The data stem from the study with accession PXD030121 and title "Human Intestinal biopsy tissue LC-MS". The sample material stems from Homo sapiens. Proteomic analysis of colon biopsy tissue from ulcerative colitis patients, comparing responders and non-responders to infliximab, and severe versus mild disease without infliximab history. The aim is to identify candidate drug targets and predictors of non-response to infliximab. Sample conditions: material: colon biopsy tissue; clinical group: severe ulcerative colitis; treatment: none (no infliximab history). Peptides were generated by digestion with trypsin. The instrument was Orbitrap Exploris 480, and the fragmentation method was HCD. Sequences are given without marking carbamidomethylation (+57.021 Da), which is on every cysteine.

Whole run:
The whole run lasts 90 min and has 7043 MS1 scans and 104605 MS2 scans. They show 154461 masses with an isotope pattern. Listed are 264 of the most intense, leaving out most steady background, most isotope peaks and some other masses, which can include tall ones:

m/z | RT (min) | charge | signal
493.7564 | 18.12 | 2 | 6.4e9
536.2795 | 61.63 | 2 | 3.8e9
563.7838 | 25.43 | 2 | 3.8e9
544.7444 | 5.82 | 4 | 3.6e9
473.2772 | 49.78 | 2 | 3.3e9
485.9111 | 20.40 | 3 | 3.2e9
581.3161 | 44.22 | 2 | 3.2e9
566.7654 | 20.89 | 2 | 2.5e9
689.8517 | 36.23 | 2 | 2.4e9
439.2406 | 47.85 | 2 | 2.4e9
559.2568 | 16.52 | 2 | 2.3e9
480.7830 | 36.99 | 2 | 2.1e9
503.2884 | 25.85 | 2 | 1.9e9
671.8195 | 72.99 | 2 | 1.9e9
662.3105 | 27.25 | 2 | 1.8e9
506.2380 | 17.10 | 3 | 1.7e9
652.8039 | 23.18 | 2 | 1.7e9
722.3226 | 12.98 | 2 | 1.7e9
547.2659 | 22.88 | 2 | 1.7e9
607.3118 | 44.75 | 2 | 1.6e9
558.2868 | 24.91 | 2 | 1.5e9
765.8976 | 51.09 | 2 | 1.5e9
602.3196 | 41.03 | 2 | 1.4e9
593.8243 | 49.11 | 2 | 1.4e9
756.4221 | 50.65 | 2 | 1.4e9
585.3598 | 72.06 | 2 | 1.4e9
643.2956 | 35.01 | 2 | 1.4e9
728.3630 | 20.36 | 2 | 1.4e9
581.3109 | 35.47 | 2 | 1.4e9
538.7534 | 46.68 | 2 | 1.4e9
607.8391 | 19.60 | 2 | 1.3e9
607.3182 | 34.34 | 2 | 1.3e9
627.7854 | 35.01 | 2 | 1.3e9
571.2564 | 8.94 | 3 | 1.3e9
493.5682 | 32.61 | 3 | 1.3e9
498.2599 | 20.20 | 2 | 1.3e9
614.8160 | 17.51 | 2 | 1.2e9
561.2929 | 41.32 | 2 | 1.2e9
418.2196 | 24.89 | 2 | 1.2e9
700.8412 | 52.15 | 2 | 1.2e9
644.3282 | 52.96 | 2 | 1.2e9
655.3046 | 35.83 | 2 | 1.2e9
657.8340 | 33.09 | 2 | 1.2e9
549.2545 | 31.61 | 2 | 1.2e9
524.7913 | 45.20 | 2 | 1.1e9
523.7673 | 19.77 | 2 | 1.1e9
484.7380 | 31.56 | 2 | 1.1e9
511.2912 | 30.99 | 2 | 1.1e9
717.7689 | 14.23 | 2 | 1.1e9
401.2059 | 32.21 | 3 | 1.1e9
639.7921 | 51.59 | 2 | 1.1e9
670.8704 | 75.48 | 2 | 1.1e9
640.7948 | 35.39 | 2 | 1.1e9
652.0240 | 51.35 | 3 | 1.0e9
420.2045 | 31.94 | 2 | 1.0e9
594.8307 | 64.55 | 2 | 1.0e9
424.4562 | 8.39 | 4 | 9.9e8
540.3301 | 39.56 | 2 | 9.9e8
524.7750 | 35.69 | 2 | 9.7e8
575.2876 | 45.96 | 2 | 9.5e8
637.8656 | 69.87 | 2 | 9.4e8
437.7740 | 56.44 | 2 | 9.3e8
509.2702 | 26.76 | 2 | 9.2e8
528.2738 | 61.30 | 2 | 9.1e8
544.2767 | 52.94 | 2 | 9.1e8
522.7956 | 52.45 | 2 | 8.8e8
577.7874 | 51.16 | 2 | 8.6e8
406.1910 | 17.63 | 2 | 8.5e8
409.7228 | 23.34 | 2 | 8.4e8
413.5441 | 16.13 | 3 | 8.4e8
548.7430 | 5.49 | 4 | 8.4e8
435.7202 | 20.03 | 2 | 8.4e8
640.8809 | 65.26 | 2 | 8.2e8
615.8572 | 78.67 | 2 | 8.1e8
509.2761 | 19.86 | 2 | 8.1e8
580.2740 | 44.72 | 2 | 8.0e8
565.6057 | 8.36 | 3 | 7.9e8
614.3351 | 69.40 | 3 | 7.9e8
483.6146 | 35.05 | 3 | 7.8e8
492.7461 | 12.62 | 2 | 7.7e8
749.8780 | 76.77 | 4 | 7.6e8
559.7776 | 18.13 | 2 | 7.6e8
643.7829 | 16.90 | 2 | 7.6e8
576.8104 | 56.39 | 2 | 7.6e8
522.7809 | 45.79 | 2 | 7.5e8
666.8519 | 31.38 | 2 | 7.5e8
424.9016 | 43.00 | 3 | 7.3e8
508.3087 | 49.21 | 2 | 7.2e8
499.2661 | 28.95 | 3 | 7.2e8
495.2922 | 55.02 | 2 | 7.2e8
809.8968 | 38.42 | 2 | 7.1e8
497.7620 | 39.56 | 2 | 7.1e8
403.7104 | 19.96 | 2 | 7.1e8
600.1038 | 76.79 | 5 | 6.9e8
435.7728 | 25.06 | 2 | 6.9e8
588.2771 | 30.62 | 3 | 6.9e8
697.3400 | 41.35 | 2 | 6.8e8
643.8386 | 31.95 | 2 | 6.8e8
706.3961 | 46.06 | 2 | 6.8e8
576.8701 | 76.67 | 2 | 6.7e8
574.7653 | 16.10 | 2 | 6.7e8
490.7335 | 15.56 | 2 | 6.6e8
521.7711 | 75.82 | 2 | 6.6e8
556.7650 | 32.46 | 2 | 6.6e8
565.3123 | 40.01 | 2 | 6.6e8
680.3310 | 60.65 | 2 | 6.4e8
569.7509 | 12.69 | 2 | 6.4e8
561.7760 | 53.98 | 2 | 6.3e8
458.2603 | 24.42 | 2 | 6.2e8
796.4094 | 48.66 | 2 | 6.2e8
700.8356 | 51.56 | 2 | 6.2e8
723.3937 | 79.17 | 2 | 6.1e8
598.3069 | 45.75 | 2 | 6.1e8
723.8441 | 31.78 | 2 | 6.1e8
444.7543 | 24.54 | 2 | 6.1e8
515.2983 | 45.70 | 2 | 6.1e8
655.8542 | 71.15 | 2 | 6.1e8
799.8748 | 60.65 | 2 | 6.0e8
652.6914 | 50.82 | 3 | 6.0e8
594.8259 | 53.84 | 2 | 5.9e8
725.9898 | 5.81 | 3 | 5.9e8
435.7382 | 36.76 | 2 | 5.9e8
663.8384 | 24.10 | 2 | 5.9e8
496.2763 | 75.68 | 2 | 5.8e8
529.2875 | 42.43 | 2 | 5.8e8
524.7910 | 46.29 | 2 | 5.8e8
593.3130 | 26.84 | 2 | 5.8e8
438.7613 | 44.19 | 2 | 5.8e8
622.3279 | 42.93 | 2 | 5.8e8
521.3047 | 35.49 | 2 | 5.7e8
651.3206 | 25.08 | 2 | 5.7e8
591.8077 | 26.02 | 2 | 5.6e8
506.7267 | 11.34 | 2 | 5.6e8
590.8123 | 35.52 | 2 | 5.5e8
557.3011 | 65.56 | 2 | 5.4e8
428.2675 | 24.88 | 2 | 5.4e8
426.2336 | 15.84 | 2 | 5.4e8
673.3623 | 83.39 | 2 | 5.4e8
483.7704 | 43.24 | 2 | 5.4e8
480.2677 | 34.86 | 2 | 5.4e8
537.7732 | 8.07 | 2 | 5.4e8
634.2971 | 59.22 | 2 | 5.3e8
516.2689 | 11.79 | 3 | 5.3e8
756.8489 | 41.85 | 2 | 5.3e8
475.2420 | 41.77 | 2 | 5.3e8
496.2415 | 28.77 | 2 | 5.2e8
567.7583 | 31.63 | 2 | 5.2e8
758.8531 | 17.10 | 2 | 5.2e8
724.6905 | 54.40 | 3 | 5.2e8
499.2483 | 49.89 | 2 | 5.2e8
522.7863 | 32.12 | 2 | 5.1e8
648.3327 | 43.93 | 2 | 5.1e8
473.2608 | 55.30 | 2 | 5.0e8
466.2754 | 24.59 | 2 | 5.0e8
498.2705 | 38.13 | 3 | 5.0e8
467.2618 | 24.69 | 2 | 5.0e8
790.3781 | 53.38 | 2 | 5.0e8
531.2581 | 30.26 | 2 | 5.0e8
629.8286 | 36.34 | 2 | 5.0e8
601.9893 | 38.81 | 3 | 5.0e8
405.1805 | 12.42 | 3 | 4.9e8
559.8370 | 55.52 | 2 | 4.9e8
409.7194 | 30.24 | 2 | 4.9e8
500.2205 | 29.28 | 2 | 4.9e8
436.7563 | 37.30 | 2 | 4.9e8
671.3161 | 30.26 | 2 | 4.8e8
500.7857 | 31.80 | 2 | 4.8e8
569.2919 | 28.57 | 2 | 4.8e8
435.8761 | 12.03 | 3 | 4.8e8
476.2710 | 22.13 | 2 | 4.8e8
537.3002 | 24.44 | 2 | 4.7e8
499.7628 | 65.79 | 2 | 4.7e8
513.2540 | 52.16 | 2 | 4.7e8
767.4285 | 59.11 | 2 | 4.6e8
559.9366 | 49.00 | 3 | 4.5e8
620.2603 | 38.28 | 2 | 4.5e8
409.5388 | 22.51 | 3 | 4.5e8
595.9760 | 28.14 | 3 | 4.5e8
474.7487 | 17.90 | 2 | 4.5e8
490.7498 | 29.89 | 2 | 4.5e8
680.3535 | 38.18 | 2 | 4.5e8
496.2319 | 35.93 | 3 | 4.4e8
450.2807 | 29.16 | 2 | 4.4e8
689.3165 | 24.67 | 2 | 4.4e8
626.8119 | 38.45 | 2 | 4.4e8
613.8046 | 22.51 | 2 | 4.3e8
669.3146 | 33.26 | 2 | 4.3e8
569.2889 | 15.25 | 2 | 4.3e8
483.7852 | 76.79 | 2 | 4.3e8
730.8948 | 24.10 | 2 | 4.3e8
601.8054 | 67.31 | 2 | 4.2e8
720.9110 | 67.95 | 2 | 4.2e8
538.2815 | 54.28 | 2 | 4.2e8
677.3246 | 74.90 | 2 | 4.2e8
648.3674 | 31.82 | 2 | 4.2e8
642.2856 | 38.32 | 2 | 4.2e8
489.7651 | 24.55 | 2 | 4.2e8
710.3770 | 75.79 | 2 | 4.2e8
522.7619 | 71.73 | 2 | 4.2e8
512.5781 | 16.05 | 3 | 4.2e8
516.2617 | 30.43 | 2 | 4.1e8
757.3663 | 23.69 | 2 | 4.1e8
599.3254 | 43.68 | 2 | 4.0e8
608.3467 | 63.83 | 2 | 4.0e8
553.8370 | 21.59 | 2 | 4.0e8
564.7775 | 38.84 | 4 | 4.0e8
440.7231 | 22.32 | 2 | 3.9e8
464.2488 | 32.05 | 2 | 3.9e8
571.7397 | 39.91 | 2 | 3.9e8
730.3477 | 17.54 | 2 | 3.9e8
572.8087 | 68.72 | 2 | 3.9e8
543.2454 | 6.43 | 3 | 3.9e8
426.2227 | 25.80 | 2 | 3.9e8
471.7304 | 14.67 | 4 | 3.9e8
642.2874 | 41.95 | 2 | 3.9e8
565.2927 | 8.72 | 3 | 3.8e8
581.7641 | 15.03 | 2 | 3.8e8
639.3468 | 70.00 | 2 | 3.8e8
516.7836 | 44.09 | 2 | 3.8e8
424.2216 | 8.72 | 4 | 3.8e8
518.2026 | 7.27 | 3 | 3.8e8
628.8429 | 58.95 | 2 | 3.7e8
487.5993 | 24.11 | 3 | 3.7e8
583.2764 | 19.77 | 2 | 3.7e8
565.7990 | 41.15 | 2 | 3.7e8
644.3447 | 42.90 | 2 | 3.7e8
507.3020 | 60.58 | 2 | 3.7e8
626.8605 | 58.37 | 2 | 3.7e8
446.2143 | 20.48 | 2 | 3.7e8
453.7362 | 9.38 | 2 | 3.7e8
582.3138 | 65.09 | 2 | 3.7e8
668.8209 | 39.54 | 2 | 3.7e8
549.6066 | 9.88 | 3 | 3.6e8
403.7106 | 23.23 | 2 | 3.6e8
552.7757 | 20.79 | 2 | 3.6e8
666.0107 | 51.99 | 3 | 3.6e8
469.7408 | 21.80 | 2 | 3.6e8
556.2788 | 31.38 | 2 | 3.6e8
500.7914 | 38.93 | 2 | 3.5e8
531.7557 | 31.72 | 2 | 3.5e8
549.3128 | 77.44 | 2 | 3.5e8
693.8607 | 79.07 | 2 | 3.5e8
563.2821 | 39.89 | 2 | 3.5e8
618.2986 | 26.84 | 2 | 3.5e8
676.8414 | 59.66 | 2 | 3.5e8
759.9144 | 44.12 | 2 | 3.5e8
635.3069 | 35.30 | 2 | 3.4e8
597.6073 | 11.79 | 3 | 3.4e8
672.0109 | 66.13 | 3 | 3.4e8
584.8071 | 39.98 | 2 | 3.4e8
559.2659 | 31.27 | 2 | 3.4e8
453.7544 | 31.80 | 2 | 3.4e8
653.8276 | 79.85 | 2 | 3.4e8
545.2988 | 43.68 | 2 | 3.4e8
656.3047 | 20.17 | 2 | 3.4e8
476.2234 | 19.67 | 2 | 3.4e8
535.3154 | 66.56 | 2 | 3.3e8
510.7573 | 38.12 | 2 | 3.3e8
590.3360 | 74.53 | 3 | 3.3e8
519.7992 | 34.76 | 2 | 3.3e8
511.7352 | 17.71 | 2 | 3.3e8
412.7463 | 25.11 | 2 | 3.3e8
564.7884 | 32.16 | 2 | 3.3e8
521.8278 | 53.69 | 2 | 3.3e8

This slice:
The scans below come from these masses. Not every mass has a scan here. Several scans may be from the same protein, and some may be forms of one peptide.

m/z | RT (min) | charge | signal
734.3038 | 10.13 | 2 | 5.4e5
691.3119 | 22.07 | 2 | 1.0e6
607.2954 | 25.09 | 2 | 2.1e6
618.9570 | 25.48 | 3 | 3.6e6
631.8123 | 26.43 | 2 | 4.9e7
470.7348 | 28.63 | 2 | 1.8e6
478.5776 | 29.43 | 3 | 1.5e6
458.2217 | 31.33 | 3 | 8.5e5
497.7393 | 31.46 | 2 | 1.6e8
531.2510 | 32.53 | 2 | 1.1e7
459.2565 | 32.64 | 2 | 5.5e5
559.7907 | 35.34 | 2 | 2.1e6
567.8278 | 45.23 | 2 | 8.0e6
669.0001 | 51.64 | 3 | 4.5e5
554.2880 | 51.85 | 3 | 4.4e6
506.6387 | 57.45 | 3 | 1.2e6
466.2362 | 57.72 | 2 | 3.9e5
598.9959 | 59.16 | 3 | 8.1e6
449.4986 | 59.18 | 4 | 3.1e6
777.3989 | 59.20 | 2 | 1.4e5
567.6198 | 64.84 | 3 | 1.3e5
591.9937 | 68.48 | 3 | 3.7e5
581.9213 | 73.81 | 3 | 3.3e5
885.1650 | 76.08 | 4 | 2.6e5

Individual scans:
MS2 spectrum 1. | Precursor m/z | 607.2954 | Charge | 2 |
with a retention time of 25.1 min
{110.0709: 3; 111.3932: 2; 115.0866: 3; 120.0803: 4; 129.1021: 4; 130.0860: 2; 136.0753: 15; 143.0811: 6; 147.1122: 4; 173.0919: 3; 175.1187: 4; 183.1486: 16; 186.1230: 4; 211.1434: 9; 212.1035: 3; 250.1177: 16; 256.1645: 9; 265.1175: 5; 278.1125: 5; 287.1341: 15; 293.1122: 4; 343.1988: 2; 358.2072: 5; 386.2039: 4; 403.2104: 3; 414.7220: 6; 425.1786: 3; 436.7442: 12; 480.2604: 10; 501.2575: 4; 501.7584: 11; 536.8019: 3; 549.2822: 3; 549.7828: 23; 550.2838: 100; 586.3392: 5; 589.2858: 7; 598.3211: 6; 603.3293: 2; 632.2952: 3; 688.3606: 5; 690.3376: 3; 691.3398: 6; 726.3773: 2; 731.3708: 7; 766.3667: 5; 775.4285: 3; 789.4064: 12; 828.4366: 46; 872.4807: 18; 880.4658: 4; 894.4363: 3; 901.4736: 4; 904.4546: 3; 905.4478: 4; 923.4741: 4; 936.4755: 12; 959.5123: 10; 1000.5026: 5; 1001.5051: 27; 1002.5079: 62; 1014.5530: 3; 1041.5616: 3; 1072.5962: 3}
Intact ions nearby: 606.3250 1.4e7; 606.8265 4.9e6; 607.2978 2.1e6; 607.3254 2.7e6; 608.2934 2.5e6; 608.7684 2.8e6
Putative peptide: NYFTVAQNEK, very high, 99%
Explained peaks: 120.08 (Imm-F), 129.10 (y1-H2O), 130.09 (y1-NH3), 136.08 (Imm-Y), 147.11 (y1), 250.12 (a2), 278.11 (b2), 386.20 (y7-H2O^2+), 425.18 (b3), 589.29 (y5), 688.36 (y6), 789.41 (y7), 936.48 (y8)

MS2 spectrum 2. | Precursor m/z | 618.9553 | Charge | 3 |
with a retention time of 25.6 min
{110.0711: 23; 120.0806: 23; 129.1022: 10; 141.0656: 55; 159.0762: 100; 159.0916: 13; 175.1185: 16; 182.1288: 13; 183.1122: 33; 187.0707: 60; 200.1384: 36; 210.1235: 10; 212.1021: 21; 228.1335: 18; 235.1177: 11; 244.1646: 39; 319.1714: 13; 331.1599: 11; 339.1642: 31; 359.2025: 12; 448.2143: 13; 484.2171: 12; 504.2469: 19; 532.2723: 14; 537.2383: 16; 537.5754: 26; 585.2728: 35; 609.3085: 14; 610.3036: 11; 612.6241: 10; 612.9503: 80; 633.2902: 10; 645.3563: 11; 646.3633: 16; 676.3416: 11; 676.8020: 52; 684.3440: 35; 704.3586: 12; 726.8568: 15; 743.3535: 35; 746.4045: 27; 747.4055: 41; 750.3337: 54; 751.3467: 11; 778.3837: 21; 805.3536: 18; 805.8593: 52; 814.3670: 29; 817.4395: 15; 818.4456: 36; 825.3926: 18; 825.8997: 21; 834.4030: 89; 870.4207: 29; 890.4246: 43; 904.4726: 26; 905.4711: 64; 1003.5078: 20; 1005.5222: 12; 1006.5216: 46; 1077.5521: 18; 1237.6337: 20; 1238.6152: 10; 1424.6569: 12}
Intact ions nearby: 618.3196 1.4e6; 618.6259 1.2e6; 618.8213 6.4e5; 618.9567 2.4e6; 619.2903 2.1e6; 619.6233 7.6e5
Putative peptide: not identified
Part of the spectrum fits: ASATSATLELDR [z=2] - 159.08 (b2), 175.12 (y1), 331.16 (b4), 532.27 (y4), 645.36 (y5), 746.40 (y6), 817.44 (y7), 904.47 (y8), 1005.52 (y9)

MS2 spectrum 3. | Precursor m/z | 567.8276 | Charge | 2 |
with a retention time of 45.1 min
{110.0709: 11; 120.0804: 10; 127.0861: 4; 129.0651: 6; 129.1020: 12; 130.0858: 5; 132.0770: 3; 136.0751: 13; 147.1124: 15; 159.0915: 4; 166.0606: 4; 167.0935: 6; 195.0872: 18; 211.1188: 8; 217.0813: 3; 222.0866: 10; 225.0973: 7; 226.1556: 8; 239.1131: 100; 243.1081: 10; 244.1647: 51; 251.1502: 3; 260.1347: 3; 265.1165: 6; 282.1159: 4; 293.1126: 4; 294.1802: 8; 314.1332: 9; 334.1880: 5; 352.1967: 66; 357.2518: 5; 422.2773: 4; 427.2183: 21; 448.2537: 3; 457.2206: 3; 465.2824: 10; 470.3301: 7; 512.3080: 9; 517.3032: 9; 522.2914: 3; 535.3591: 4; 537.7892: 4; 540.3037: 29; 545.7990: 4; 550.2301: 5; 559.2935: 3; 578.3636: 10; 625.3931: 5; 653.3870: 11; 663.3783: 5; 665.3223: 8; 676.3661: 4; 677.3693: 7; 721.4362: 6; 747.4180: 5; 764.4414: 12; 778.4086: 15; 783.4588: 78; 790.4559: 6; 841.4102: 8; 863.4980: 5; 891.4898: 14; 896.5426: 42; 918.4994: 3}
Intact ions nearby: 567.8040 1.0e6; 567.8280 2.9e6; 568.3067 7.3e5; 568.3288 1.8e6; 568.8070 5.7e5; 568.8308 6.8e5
Putative peptide: THLPTDLLPK, very high, 99%
Explained peaks: 110.07 (Imm-H), 129.10 (y1-H2O), 130.09 (y1-NH3), 147.11 (y1), 211.12 (a2), 217.08 (internal TD), 226.16 (y2-H2O), 239.11 (b2), 244.16 (y2), 251.15 (internal HL), 314.13 (internal PTD), 334.19 (b3-H2O), 352.20 (b3), 357.25 (y3), 427.22 (internal LPTD), 470.33 (y4), 517.30 (y9^2+), 540.30 (internal PTDLL), 665.32 (b6), 778.41 (b7), 783.46 (y7), 863.50 (a8), 891.49 (b8), 896.54 (y8)

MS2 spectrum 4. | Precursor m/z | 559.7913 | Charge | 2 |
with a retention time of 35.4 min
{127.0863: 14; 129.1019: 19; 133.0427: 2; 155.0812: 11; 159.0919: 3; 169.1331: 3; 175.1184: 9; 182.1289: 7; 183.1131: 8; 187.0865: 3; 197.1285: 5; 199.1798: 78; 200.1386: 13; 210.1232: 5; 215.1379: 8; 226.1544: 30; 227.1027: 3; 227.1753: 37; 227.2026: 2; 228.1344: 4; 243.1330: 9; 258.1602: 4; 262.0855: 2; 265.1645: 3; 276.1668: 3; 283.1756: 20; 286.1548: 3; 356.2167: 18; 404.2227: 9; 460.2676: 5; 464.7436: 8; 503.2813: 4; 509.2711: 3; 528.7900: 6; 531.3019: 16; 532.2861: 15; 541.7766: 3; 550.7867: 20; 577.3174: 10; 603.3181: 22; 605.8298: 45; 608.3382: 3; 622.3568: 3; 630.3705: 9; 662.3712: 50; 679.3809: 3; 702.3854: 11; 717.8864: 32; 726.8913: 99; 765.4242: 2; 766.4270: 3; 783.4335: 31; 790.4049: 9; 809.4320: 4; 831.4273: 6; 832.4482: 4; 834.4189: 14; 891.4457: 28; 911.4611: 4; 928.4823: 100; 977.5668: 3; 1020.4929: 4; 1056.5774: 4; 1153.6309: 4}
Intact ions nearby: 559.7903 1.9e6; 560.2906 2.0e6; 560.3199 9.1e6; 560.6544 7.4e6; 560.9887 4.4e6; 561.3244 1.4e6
Putative peptide: QVTCVAWVR, high, 90%
Explained peaks: 133.04 (Imm-C(cam)), 159.09 (Imm-W), 175.12 (y1), 200.14 (a2), 210.12 (b2-H2O), 228.13 (b2), 460.27 (y3), 531.30 (y4), 550.79 (precursor-H2O^2+), 630.37 (y5), 790.40 (y6), 891.45 (y7)
Looks chimeric with: LLELGPKPEVAQQTR [z=3] - 227.18 (b2), 276.17 (y2), 356.22 (b3), 404.22 (y3), 532.29 (y4), 603.32 (y5), 702.39 (y6), 831.43 (y7), 928.48 (y8), 977.57 (b9), 1056.58 (y9), 1153.63 (y10)

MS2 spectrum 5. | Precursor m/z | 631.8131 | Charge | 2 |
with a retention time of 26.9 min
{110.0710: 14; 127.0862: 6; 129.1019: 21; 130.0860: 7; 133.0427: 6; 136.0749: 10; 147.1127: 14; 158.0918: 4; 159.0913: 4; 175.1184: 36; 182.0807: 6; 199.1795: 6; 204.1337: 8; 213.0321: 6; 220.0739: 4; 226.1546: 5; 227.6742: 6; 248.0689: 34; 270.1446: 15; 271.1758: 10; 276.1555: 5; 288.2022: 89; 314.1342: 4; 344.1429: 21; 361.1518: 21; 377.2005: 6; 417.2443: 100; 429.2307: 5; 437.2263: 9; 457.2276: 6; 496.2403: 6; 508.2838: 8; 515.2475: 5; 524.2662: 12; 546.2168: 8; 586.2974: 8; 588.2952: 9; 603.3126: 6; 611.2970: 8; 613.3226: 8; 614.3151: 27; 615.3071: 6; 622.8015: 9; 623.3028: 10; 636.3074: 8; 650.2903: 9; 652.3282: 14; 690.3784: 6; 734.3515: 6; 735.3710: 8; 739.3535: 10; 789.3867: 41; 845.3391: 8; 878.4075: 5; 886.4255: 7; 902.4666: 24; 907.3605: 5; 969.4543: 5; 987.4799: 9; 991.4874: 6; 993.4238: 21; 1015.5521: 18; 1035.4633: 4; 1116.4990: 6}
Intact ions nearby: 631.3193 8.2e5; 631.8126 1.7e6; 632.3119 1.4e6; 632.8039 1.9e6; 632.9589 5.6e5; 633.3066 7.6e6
Putative peptide: SCLLHQFTEK, very high, 99%
Explained peaks: 110.07 (Imm-H), 129.10 (y1-H2O), 130.09 (y1-NH3), 133.04 (Imm-C(cam)), 147.11 (y1), 220.07 (a2), 248.07 (b2), 276.16 (y2), 361.15 (b3), 377.20 (y3), 508.28 (y8^2+), 524.27 (y4), 588.30 (y9^2+), 611.30 (b5), 622.80 (precursor-H2O^2+), 623.30 (precursor-NH3^2+), 652.33 (y5), 739.35 (b6), 789.39 (y6), 886.43 (b7), 902.47 (y7), 969.45 (b8-H2O), 987.48 (b8), 1015.55 (y8), 1116.50 (b9)

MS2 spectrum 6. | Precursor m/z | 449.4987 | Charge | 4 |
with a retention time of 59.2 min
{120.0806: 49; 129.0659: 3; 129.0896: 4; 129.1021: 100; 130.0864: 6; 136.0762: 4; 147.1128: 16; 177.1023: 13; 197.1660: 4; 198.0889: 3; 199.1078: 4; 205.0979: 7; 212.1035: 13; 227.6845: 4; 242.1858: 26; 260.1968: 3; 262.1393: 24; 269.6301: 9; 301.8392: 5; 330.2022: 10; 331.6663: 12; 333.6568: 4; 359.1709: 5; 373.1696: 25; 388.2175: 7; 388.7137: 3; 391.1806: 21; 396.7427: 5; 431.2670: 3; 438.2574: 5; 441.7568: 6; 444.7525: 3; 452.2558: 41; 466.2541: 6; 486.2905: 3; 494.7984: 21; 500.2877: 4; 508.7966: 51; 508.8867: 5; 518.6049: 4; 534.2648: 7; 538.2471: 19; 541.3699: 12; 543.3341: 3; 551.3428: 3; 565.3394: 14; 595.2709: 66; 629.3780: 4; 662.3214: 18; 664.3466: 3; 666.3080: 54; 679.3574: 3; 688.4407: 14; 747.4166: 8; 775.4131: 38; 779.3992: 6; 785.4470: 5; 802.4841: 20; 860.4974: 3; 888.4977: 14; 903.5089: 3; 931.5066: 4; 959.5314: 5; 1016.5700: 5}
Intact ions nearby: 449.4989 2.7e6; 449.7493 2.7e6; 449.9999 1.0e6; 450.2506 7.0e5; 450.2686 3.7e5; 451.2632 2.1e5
Putative peptide: LKPEGLHQLLAGFEDK, very high, 99%
Explained peaks: 120.08 (Imm-F), 129.07 (internal AG), 129.10 (y1-H2O), 130.09 (y1-NH3), 147.11 (y1), 177.10 (internal GF-CO), 205.10 (internal GF), 242.19 (b2), 262.14 (y2), 269.63 (y4^2+), 301.84 (b8^3+), 333.66 (y6^2+), 373.17 (y3-H2O), 391.18 (y3), 452.26 (b8^2+), 500.29 (b9-NH3^2+), 508.80 (b9^2+), 518.60 (y14^3+), 534.26 (internal PEGLH), 538.25 (y4), 565.34 (b10^2+), 595.27 (y5), 629.38 (b12^2+), 662.32 (internal PEGLHQ), 664.35 (y12^2+), 666.31 (y6), 779.40 (y7), 903.51 (b8), 1016.57 (b9)

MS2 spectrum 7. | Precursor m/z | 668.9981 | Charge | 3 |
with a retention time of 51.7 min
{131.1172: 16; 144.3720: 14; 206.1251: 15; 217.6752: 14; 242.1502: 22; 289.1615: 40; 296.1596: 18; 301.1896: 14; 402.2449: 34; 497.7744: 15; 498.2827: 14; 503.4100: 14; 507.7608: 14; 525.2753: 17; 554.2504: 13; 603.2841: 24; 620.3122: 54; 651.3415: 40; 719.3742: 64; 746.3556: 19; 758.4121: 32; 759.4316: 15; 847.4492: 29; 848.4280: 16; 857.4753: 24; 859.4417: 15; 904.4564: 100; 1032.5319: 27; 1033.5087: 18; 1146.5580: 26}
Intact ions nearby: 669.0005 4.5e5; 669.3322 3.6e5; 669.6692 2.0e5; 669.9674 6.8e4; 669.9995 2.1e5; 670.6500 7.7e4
Putative peptide: IQCSVSALNQGQVW(+31.99)IGGR, high, 90%
Explained peaks: 242.15 (b2), 289.16 (y3), 402.24 (y4), 603.28 (y5-NH3), 620.31 (y5), 719.37 (y6), 746.36 (b7), 847.45 (y7), 859.44 (b8), 904.46 (y8), 1032.53 (y9), 1146.56 (y10)

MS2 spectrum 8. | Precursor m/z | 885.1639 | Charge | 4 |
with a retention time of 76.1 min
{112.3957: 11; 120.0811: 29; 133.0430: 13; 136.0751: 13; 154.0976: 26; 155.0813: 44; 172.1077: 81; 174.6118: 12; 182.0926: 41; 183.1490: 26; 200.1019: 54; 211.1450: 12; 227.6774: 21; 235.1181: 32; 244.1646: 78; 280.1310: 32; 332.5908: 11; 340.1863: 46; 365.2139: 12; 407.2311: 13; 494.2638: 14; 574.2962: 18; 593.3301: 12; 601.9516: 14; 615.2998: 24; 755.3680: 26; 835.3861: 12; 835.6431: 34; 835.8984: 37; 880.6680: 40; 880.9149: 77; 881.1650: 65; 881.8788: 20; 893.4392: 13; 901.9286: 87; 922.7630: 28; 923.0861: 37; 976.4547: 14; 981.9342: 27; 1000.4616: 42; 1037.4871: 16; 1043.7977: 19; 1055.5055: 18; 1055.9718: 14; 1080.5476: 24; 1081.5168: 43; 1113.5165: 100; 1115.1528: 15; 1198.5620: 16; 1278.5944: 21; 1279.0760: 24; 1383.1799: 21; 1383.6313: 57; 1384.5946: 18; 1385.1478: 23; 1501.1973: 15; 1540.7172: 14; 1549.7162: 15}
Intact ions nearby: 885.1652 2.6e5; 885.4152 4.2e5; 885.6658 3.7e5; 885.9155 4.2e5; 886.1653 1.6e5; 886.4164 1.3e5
Putative peptide: QAPLEPHPLCGLDFCPTNCHINLMEVSYPK, high, 90%
Explained peaks: 120.08 (Imm-F), 133.04 (Imm-C(cam)), 136.08 (Imm-Y), 172.11 (a2), 182.09 (b2-H2O), 183.15 (internal PL-CO), 200.10 (b2), 211.15 (internal PL), 235.12 (internal PH), 244.16 (y2), 280.13 (b3-NH3), 340.19 (internal PLE), 407.23 (y3), 494.26 (y4), 574.30 (internal PLEPH), 593.33 (y5), 835.39 (y7-H2O), 880.67 (precursor-H2O^4+), 880.91 (precursor-NH3^4+), 881.17 (precursor-NH3^4+ 13C), 901.93 (y15^2+), 981.93 (y16^2+), 1000.46 (y25^3+), 1080.55 (y9), 1113.52 (y28^3+)

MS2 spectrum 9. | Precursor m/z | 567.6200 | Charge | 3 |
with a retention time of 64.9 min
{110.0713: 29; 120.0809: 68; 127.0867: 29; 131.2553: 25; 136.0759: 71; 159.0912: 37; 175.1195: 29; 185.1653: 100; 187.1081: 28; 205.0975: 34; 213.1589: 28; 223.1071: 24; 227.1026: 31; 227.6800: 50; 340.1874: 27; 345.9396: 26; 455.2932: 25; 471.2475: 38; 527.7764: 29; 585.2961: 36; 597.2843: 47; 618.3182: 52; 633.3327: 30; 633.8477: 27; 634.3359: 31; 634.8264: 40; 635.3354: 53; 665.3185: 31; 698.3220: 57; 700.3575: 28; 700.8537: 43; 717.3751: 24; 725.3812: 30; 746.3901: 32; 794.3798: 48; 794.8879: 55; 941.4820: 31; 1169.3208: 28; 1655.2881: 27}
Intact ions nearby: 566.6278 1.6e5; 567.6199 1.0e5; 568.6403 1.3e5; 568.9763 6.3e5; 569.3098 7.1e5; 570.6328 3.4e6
Putative peptide: LGMMVDLSHVSDAVAR, very high, 99%
Explained peaks: 110.07 (Imm-H), 175.12 (y1), 471.25 (y9^2+), 527.78 (y10^2+), 585.30 (y11^2+), 618.32 (y6), 634.83 (y12^2+), 700.36 (y13^2+), 700.85 (y13^2+ 13C), 717.38 (y7), 794.38 (y15^2+), 794.89 (y15^2+ 13C), 941.48 (y9)

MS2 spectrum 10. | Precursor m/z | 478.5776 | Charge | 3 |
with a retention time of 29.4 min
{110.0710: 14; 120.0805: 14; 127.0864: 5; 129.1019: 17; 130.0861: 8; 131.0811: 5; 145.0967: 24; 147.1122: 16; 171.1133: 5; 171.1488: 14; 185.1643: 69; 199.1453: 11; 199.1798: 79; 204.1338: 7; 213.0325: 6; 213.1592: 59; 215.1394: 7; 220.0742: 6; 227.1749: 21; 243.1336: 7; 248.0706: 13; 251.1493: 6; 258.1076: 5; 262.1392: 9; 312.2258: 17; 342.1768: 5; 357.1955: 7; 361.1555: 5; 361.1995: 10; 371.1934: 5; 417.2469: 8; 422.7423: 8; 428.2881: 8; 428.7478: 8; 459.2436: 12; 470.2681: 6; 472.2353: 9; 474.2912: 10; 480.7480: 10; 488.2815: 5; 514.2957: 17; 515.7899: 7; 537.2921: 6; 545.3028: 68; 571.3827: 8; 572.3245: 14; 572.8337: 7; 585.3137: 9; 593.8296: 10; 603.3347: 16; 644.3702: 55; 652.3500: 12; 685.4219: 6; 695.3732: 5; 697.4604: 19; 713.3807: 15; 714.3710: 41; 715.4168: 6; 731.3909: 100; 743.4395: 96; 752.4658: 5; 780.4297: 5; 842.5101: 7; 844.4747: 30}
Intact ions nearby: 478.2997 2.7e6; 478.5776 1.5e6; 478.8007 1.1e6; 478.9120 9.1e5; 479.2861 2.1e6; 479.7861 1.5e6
Putative peptide: SCLLHQFTEK(+43.01)K, low, 40%
Explained peaks: 110.07 (Imm-H), 120.08 (Imm-F), 129.10 (y1-H2O), 130.09 (y1-NH3), 147.11 (y1), 220.07 (a2), 248.07 (b2), 361.16 (b3), 472.24 (y7-NH3^2+), 480.75 (y7^2+), 537.29 (y8^2+), 585.31 (y9-NH3^2+), 593.83 (y9^2+), 695.37 (y5)

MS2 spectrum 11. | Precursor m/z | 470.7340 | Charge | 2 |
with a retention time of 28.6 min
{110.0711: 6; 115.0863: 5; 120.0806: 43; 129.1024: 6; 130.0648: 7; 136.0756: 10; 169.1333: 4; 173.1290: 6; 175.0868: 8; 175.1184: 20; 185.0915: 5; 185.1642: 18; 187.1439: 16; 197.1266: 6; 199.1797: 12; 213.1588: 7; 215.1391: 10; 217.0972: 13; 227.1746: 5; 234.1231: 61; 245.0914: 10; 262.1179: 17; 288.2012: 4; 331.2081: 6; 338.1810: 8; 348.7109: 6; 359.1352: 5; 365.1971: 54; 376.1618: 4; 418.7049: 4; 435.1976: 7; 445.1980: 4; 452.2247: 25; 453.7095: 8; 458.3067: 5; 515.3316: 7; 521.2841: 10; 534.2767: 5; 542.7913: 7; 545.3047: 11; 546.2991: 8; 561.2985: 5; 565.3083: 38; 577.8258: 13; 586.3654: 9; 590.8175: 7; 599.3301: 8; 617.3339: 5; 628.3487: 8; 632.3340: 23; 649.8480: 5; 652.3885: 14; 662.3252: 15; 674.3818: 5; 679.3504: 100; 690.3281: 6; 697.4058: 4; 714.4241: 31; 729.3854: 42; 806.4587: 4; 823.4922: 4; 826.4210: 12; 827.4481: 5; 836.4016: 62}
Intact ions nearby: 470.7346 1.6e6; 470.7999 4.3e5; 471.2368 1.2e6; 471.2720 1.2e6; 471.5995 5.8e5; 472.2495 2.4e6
Putative peptide: NFNINYR, very high, 99%
Explained peaks: 120.08 (Imm-F), 136.08 (Imm-Y), 175.12 (y1), 234.12 (a2), 245.09 (b2-NH3), 262.12 (b2), 338.18 (y2), 359.14 (b3-NH3), 376.16 (b3), 435.20 (y3-NH3), 452.22 (y3), 565.31 (y4), 662.33 (y5-NH3), 679.35 (y5), 826.42 (y6)

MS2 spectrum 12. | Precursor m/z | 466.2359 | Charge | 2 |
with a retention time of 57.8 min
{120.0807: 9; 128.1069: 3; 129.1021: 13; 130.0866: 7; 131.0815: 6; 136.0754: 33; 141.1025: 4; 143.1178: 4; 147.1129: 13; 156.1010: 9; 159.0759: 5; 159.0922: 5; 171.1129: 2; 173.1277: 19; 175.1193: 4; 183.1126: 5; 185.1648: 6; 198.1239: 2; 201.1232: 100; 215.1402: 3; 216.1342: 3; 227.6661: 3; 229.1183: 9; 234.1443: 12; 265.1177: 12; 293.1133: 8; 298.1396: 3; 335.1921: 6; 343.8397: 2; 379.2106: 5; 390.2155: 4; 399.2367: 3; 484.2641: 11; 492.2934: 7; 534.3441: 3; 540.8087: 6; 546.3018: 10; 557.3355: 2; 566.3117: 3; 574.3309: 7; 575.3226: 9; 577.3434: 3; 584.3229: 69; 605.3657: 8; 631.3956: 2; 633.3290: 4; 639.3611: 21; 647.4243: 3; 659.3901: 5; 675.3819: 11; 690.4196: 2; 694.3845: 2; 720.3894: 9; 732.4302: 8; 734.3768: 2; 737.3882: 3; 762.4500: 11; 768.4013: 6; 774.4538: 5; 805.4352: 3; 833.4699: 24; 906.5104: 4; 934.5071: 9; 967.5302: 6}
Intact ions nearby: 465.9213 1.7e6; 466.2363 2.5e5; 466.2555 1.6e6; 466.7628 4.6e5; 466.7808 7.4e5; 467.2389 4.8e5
Putative peptide: YEFLFGR, high, 95%
Explained peaks: 120.08 (Imm-F), 136.08 (Imm-Y), 175.12 (y1), 265.12 (a2), 293.11 (b2), 379.21 (y3), 492.29 (y4), 639.36 (y5), 768.40 (y6)

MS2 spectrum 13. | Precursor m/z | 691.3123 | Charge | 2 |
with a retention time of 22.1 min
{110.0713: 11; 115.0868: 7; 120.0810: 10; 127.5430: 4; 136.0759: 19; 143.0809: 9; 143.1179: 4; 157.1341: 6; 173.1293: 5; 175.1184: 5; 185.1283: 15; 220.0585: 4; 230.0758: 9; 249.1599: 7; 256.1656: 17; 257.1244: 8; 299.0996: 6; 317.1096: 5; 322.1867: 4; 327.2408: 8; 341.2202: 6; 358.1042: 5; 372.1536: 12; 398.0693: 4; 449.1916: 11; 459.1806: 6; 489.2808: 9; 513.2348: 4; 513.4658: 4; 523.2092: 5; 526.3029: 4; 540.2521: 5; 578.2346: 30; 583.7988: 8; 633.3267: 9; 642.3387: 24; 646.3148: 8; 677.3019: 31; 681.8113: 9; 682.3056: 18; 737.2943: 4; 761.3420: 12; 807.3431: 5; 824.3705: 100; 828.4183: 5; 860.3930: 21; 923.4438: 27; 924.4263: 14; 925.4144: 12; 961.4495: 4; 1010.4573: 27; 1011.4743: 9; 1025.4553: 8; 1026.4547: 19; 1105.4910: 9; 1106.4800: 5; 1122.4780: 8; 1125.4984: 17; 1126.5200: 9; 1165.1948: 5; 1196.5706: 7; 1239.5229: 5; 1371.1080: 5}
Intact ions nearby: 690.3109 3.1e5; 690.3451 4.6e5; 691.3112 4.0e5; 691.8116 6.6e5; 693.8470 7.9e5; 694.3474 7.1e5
Putative peptide: AANDSVFVENCR, very high, 99%
Explained peaks: 115.09 (a2), 120.08 (Imm-F), 143.08 (b2), 175.12 (y1), 230.08 (internal ND), 257.12 (b3), 299.10 (internal NDS-H2O), 317.11 (internal NDS), 372.15 (b4), 449.19 (y3), 459.18 (b5), 578.23 (y4), 677.30 (y5), 682.31 (precursor-H2O^2+), 807.34 (y6-NH3), 824.37 (y6), 923.44 (y7), 1125.50 (y9)

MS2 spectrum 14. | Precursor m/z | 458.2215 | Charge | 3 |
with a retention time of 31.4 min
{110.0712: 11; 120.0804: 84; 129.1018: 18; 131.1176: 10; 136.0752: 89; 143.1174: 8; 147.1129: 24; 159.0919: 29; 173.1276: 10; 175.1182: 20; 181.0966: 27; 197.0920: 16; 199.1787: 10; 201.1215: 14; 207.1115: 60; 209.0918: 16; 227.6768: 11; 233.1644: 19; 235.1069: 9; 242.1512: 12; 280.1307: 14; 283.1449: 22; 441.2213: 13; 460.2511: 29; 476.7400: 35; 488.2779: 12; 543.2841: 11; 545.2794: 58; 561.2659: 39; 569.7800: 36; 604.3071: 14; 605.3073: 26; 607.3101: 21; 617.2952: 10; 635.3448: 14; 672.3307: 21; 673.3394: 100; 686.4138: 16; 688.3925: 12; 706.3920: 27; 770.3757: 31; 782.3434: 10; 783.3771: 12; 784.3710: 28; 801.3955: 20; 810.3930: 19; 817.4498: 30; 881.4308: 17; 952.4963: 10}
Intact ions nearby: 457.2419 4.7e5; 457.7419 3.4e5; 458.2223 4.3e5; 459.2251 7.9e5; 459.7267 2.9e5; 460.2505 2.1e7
Putative peptide: AYWAAHQPWSR, very high, 99%
Explained peaks: 110.07 (Imm-H), 136.08 (Imm-Y), 159.09 (Imm-W), 175.12 (y1), 207.11 (a2), 235.11 (b2), 441.22 (y7^2+), 476.74 (y8^2+), 545.28 (y4), 561.27 (y9-NH3^2+), 569.78 (y9^2+), 673.34 (y5), 810.39 (y6), 881.43 (y7)

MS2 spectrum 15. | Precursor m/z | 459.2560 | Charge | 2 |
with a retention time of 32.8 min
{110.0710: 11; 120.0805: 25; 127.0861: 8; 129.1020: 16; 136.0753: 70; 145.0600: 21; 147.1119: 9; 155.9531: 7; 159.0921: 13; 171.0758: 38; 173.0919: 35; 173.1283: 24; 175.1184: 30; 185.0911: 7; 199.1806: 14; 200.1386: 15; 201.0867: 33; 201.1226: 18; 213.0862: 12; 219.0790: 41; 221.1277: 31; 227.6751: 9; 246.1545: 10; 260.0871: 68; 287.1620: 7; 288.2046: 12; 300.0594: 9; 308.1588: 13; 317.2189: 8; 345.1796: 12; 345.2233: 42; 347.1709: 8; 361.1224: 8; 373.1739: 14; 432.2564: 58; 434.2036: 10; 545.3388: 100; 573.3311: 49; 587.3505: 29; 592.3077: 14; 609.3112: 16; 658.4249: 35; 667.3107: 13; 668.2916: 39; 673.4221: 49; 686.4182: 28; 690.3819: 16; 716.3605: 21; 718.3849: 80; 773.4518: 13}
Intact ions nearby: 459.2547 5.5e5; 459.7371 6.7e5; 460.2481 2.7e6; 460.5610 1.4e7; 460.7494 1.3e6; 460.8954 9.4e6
Putative peptide: SGDIISGLR, very high, 99%
Explained peaks: 145.06 (b2), 175.12 (y1), 260.09 (b3), 288.20 (y2), 345.22 (y3), 373.17 (b4), 432.26 (y4), 545.34 (y5), 658.42 (y6), 773.45 (y7)

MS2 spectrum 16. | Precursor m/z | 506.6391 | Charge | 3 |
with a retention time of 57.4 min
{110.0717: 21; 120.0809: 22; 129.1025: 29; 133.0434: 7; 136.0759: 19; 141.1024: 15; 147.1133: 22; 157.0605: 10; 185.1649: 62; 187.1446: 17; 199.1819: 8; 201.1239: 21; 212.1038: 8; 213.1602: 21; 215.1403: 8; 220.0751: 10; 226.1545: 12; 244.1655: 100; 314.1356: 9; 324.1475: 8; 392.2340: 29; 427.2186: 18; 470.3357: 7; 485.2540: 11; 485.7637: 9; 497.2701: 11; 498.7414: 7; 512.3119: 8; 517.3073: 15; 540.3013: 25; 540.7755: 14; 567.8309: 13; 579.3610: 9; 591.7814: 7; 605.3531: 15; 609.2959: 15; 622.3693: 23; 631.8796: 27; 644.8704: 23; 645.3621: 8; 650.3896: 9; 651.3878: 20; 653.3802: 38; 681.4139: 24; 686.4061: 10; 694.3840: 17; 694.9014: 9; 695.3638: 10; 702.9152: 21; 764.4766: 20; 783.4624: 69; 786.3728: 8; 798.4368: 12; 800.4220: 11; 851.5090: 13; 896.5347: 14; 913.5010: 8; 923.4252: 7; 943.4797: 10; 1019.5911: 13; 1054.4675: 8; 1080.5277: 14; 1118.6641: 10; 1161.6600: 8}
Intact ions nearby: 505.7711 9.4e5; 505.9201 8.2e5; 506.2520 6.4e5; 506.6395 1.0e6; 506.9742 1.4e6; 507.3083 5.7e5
Relative to scan 3, the neutral mass is about 383.25 Da heavier. Shared peaks include that scan's y1, y2, y4, y7 and y9^2+. Shifted by that mass: that scan's b2 to 622.37 (b5 here), b7 to 1161.66 (b10 here).
Putative peptide: IVK(+43.01)THLPTDLLPK, high, 90%
Explained peaks: 110.07 (Imm-H), 129.10 (y1-H2O), 147.11 (y1), 185.16 (a2), 213.16 (b2), 226.15 (y2-H2O), 244.17 (y2), 314.14 (internal PTD), 392.23 (y7^2+), 427.22 (internal LPTD), 470.34 (y4), 517.31 (y9^2+), 540.30 (internal PTDLL), 567.83 (y10^2+), 622.37 (b5), 644.87 (y11-NH3^2+), 653.38 (y11^2+), 686.41 (y6), 702.92 (y12^2+), 783.46 (y7), 1161.66 (b10)

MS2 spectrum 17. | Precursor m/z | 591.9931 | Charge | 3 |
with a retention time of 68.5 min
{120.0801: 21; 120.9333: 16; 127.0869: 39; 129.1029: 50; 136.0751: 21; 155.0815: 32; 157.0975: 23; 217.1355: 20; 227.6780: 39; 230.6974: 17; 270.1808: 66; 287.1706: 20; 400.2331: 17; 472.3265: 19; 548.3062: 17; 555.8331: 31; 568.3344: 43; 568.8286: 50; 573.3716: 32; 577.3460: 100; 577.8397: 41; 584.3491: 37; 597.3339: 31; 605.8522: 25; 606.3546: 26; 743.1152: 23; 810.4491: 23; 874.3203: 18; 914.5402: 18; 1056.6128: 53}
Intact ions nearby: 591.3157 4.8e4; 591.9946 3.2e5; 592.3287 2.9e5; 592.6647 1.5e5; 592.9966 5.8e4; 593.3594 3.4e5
Putative peptide: GVLMYGPPGTGK(+43.01)TLLAR, very low, 30%
Explained peaks: 127.09 (internal GP-CO), 129.10 (a2), 136.08 (Imm-Y), 155.08 (internal GP), 157.10 (b2), 270.18 (b3), 472.33 (y4), 568.33 (y11-H2O^2+), 568.83 (y11-NH3^2+), 573.37 (y5), 577.35 (y11^2+), 597.33 (y12-NH3^2+), 605.85 (y12^2+), 606.35 (y12^2+ 13C), 1056.61 (y10)

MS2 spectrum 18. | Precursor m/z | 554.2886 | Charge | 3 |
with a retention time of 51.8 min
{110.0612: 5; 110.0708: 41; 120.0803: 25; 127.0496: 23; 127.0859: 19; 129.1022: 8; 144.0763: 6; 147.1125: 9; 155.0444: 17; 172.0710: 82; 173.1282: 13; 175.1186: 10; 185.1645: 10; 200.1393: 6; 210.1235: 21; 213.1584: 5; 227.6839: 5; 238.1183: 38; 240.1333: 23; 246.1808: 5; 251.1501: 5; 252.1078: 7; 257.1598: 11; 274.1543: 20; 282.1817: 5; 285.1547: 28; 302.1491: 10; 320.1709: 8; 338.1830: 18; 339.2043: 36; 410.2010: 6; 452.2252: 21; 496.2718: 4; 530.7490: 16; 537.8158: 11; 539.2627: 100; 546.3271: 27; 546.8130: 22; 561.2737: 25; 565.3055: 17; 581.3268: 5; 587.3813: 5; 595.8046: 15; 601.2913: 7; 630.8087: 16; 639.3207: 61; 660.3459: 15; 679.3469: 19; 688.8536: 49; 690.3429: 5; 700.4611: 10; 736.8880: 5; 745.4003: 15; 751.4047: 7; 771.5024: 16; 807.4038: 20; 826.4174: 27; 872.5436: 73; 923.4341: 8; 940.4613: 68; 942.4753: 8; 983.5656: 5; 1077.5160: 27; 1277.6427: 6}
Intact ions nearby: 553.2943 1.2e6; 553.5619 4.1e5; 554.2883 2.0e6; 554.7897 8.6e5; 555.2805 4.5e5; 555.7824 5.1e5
Against scan 11, the neutral mass is about 720.39 Da heavier. Recurring here: that scan's y1, y2, y3, y4, y5 and y6.
Putative peptide: GNLVSIHNFNINYR, very high, 99%
Explained peaks: 110.07 (Imm-H), 120.08 (Imm-F), 144.08 (a2), 155.04 (b2-NH3), 172.07 (b2), 175.12 (y1), 185.16 (internal LV-CO), 213.16 (internal LV), 251.15 (internal IH), 252.11 (internal HN), 257.16 (a3), 285.15 (b3), 320.17 (y2-H2O), 338.18 (y2), 452.23 (y3), 530.75 (y8-NH3^2+), 539.26 (y8^2+), 565.31 (y4), 595.80 (y9^2+), 630.81 (y10-NH3^2+), 639.32 (y10^2+), 679.35 (y5), 688.85 (y11^2+), 736.89 (y12-NH3^2+), 745.40 (y12^2+), 826.42 (y6), 923.43 (y7-NH3), 940.46 (y7), 1077.52 (y8), 1277.64 (y10)

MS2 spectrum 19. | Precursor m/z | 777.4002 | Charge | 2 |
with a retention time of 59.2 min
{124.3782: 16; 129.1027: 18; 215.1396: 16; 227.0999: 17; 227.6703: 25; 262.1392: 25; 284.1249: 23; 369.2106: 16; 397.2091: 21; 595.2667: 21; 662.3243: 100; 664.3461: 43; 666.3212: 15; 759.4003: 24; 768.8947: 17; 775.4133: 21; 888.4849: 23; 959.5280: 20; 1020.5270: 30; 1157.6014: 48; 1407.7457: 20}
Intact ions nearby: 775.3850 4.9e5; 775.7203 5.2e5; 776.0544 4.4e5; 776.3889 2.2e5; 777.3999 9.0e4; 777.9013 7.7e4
Relative to scan 6, the neutral mass is about 241.18 Da lighter. Shared peaks include that scan's y2, y5, y6 and y12^2+. Moved by the same mass: that scan's b8 to 662.32 (b6 here).
Putative peptide: PEGLHQLLAGFEDK, very high, 99%
Explained peaks: 129.10 (y1-H2O), 227.10 (b2), 262.14 (y2), 284.12 (b3), 369.21 (a4), 397.21 (b4), 595.27 (y5), 662.32 (b6), 664.35 (y12^2+), 666.32 (y6), 768.89 (precursor-NH3^2+), 775.41 (b7), 888.48 (b8), 959.53 (b9), 1020.53 (y9), 1157.60 (y10)

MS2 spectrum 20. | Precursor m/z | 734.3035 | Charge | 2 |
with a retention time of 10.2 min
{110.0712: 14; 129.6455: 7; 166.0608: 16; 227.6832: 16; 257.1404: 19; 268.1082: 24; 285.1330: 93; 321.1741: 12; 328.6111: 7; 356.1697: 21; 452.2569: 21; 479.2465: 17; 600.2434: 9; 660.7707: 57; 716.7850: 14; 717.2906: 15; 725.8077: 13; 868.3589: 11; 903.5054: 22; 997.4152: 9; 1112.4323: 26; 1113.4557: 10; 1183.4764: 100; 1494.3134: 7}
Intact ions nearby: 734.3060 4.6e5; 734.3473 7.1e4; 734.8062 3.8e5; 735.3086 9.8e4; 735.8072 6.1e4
Putative peptide: FHADEEMEGTSSK, very high, 99%
Explained peaks: 110.07 (Imm-H), 257.14 (a2), 285.13 (b2), 321.17 (y3), 356.17 (b3), 479.25 (y5), 600.24 (b5), 660.77 (y12^2+), 725.81 (precursor-NH3^2+), 868.36 (y8), 997.42 (y9), 1112.43 (y10), 1183.48 (y11)

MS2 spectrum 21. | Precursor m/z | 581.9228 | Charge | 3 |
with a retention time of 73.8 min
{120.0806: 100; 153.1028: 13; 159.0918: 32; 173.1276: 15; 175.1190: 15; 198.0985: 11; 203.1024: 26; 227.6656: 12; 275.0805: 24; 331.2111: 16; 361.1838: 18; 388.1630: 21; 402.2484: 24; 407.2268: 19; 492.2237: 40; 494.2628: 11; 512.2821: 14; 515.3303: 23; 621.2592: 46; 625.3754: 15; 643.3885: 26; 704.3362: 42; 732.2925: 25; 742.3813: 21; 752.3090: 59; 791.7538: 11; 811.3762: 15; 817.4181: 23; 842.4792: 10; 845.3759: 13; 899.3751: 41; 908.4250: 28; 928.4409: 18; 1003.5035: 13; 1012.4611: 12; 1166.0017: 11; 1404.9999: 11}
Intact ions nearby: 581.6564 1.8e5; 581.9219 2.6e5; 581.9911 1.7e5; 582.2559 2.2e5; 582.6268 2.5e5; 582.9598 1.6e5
Putative peptide: NCISEQLFMEMADR, very high, 99%
Explained peaks: 120.08 (Imm-F), 175.12 (y1), 275.08 (b2), 361.18 (y3), 388.16 (b3), 492.22 (y4), 621.26 (y5), 732.29 (b6), 752.31 (y6), 845.38 (b7), 899.38 (y7), 1012.46 (y8)
Looks chimeric with: RPDTSFLWFTSPYK [z=3] - 407.23 (y3), 494.26 (y4), 704.34 (b6), 742.38 (y6), 817.42 (b7), 1003.50 (b8)

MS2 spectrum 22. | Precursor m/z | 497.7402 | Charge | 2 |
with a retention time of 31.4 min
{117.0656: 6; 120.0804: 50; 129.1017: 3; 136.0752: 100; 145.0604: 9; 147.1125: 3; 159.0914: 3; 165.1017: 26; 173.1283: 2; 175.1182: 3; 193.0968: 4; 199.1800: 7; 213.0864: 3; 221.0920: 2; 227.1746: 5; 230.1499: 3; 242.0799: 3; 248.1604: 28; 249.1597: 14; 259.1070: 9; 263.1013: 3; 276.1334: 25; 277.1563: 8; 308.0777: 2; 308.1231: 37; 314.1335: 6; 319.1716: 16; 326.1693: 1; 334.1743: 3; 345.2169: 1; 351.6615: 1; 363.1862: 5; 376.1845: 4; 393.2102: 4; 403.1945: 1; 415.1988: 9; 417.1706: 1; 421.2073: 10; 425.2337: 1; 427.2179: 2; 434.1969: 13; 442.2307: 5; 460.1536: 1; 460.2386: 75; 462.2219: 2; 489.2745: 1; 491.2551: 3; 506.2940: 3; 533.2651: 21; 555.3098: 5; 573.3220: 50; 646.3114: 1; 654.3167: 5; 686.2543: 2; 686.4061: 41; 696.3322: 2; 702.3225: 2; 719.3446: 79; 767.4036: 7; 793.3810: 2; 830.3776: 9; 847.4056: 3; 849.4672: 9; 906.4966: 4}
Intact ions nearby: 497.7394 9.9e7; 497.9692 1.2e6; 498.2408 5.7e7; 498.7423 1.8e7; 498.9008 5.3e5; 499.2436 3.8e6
Putative peptide: FQWVDGSR, very high, 99%
Explained peaks: 120.08 (Imm-F), 159.09 (Imm-W), 175.12 (y1), 259.11 (b2-NH3), 276.13 (b2), 319.17 (y3), 351.66 (y6-NH3^2+), 415.20 (y7-H2O^2+), 417.17 (y4-NH3), 434.20 (y4), 533.27 (y5), 702.32 (y6-NH3), 719.34 (y6), 830.38 (y7-NH3), 847.41 (y7)
Looks chimeric with: SGYLLPDTK [z=2] - 145.06 (b2), 147.11 (y1), 248.16 (y2), 308.12 (b3), 363.19 (y3), 421.21 (b4), 460.24 (y4), 573.32 (y5), 686.41 (y6), 849.47 (y7)

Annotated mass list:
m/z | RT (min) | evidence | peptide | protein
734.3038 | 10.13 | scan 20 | FHADEEMEGTSSK | PREX1
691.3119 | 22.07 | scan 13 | AANDSVFVENCR | PREX1
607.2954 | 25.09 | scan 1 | NYFTVAQNEK | SULT1B1
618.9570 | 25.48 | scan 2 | not assigned | -
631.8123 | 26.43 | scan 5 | SCLLHQFTEK | RAB14
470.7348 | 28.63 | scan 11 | NFNINYR | PRG2
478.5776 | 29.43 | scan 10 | SCLLHQFTEK(+43.01)K (only a guess) | RAB14, if the peptide is right
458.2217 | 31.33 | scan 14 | AYWAAHQPWSR | PRG2
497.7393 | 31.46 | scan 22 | FQWVDGSR | PRG2
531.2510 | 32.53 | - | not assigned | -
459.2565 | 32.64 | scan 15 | SGDIISGLR | NAGA
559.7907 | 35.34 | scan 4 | QVTCVAWVR | PWP1
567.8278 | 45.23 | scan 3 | THLPTDLLPK | SULT1B1
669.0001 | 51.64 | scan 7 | IQCSVSALNQGQVW(+31.99)IGGR | PRG2
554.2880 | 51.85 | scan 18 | GNLVSIHNFNINYR | PRG2
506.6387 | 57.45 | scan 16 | IVK(+43.01)THLPTDLLPK | SULT1B1
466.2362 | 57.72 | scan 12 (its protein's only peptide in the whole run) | YEFLFGR | PSD3 (rests on one peptide)
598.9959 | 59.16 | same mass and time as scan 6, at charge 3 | LKPEGLHQLLAGFEDK | ITPA
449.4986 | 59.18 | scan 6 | LKPEGLHQLLAGFEDK | ITPA
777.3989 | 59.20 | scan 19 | PEGLHQLLAGFEDK | ITPA
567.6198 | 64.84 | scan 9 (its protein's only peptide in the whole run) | LGMMVDLSHVSDAVAR | DPEP2 (rests on one peptide)
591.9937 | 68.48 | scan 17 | GVLMYGPPGTGK(+43.01)TLLAR (only a guess) | PSMC3, if the peptide is right
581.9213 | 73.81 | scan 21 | NCISEQLFMEMADR | NAGA
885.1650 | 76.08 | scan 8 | QAPLEPHPLCGLDFCPTNCHINLMEVSYPK | PREX1

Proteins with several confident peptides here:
- Scans 1, 3 and 16: 3 peptides of Sulfotransferase 1B1 (SULT1B1, O43704). These scans cover residues 105-117 and 267-276 of its 296 residues.
- Scans 6 and 19: 2 peptides of Inosine triphosphate pyrophosphatase (ITPA, Q9BY32). These scans cover residues 95-110 of its 194 residues.
- Scans 7, 11, 14, 18 and 22: 5 peptides of Bone marrow proteoglycan (PRG2, P13727). These scans cover residues 131-162, 172-179 and 183-193 of its 222 residues.
- Scans 8, 13 and 20: 3 peptides of Phosphatidylinositol 3,4,5-trisphosphate-dependent Rac exchanger 1 protein (PREX1, Q8TCU6). These scans cover residues 595-607, 891-902 and 954-983 of its 1659 residues.
- Scans 15 and 21: 2 peptides of Alpha-N-acetylgalactosaminidase (NAGA, P17050). These scans cover residues 48-61 and 373-381 of its 411 residues.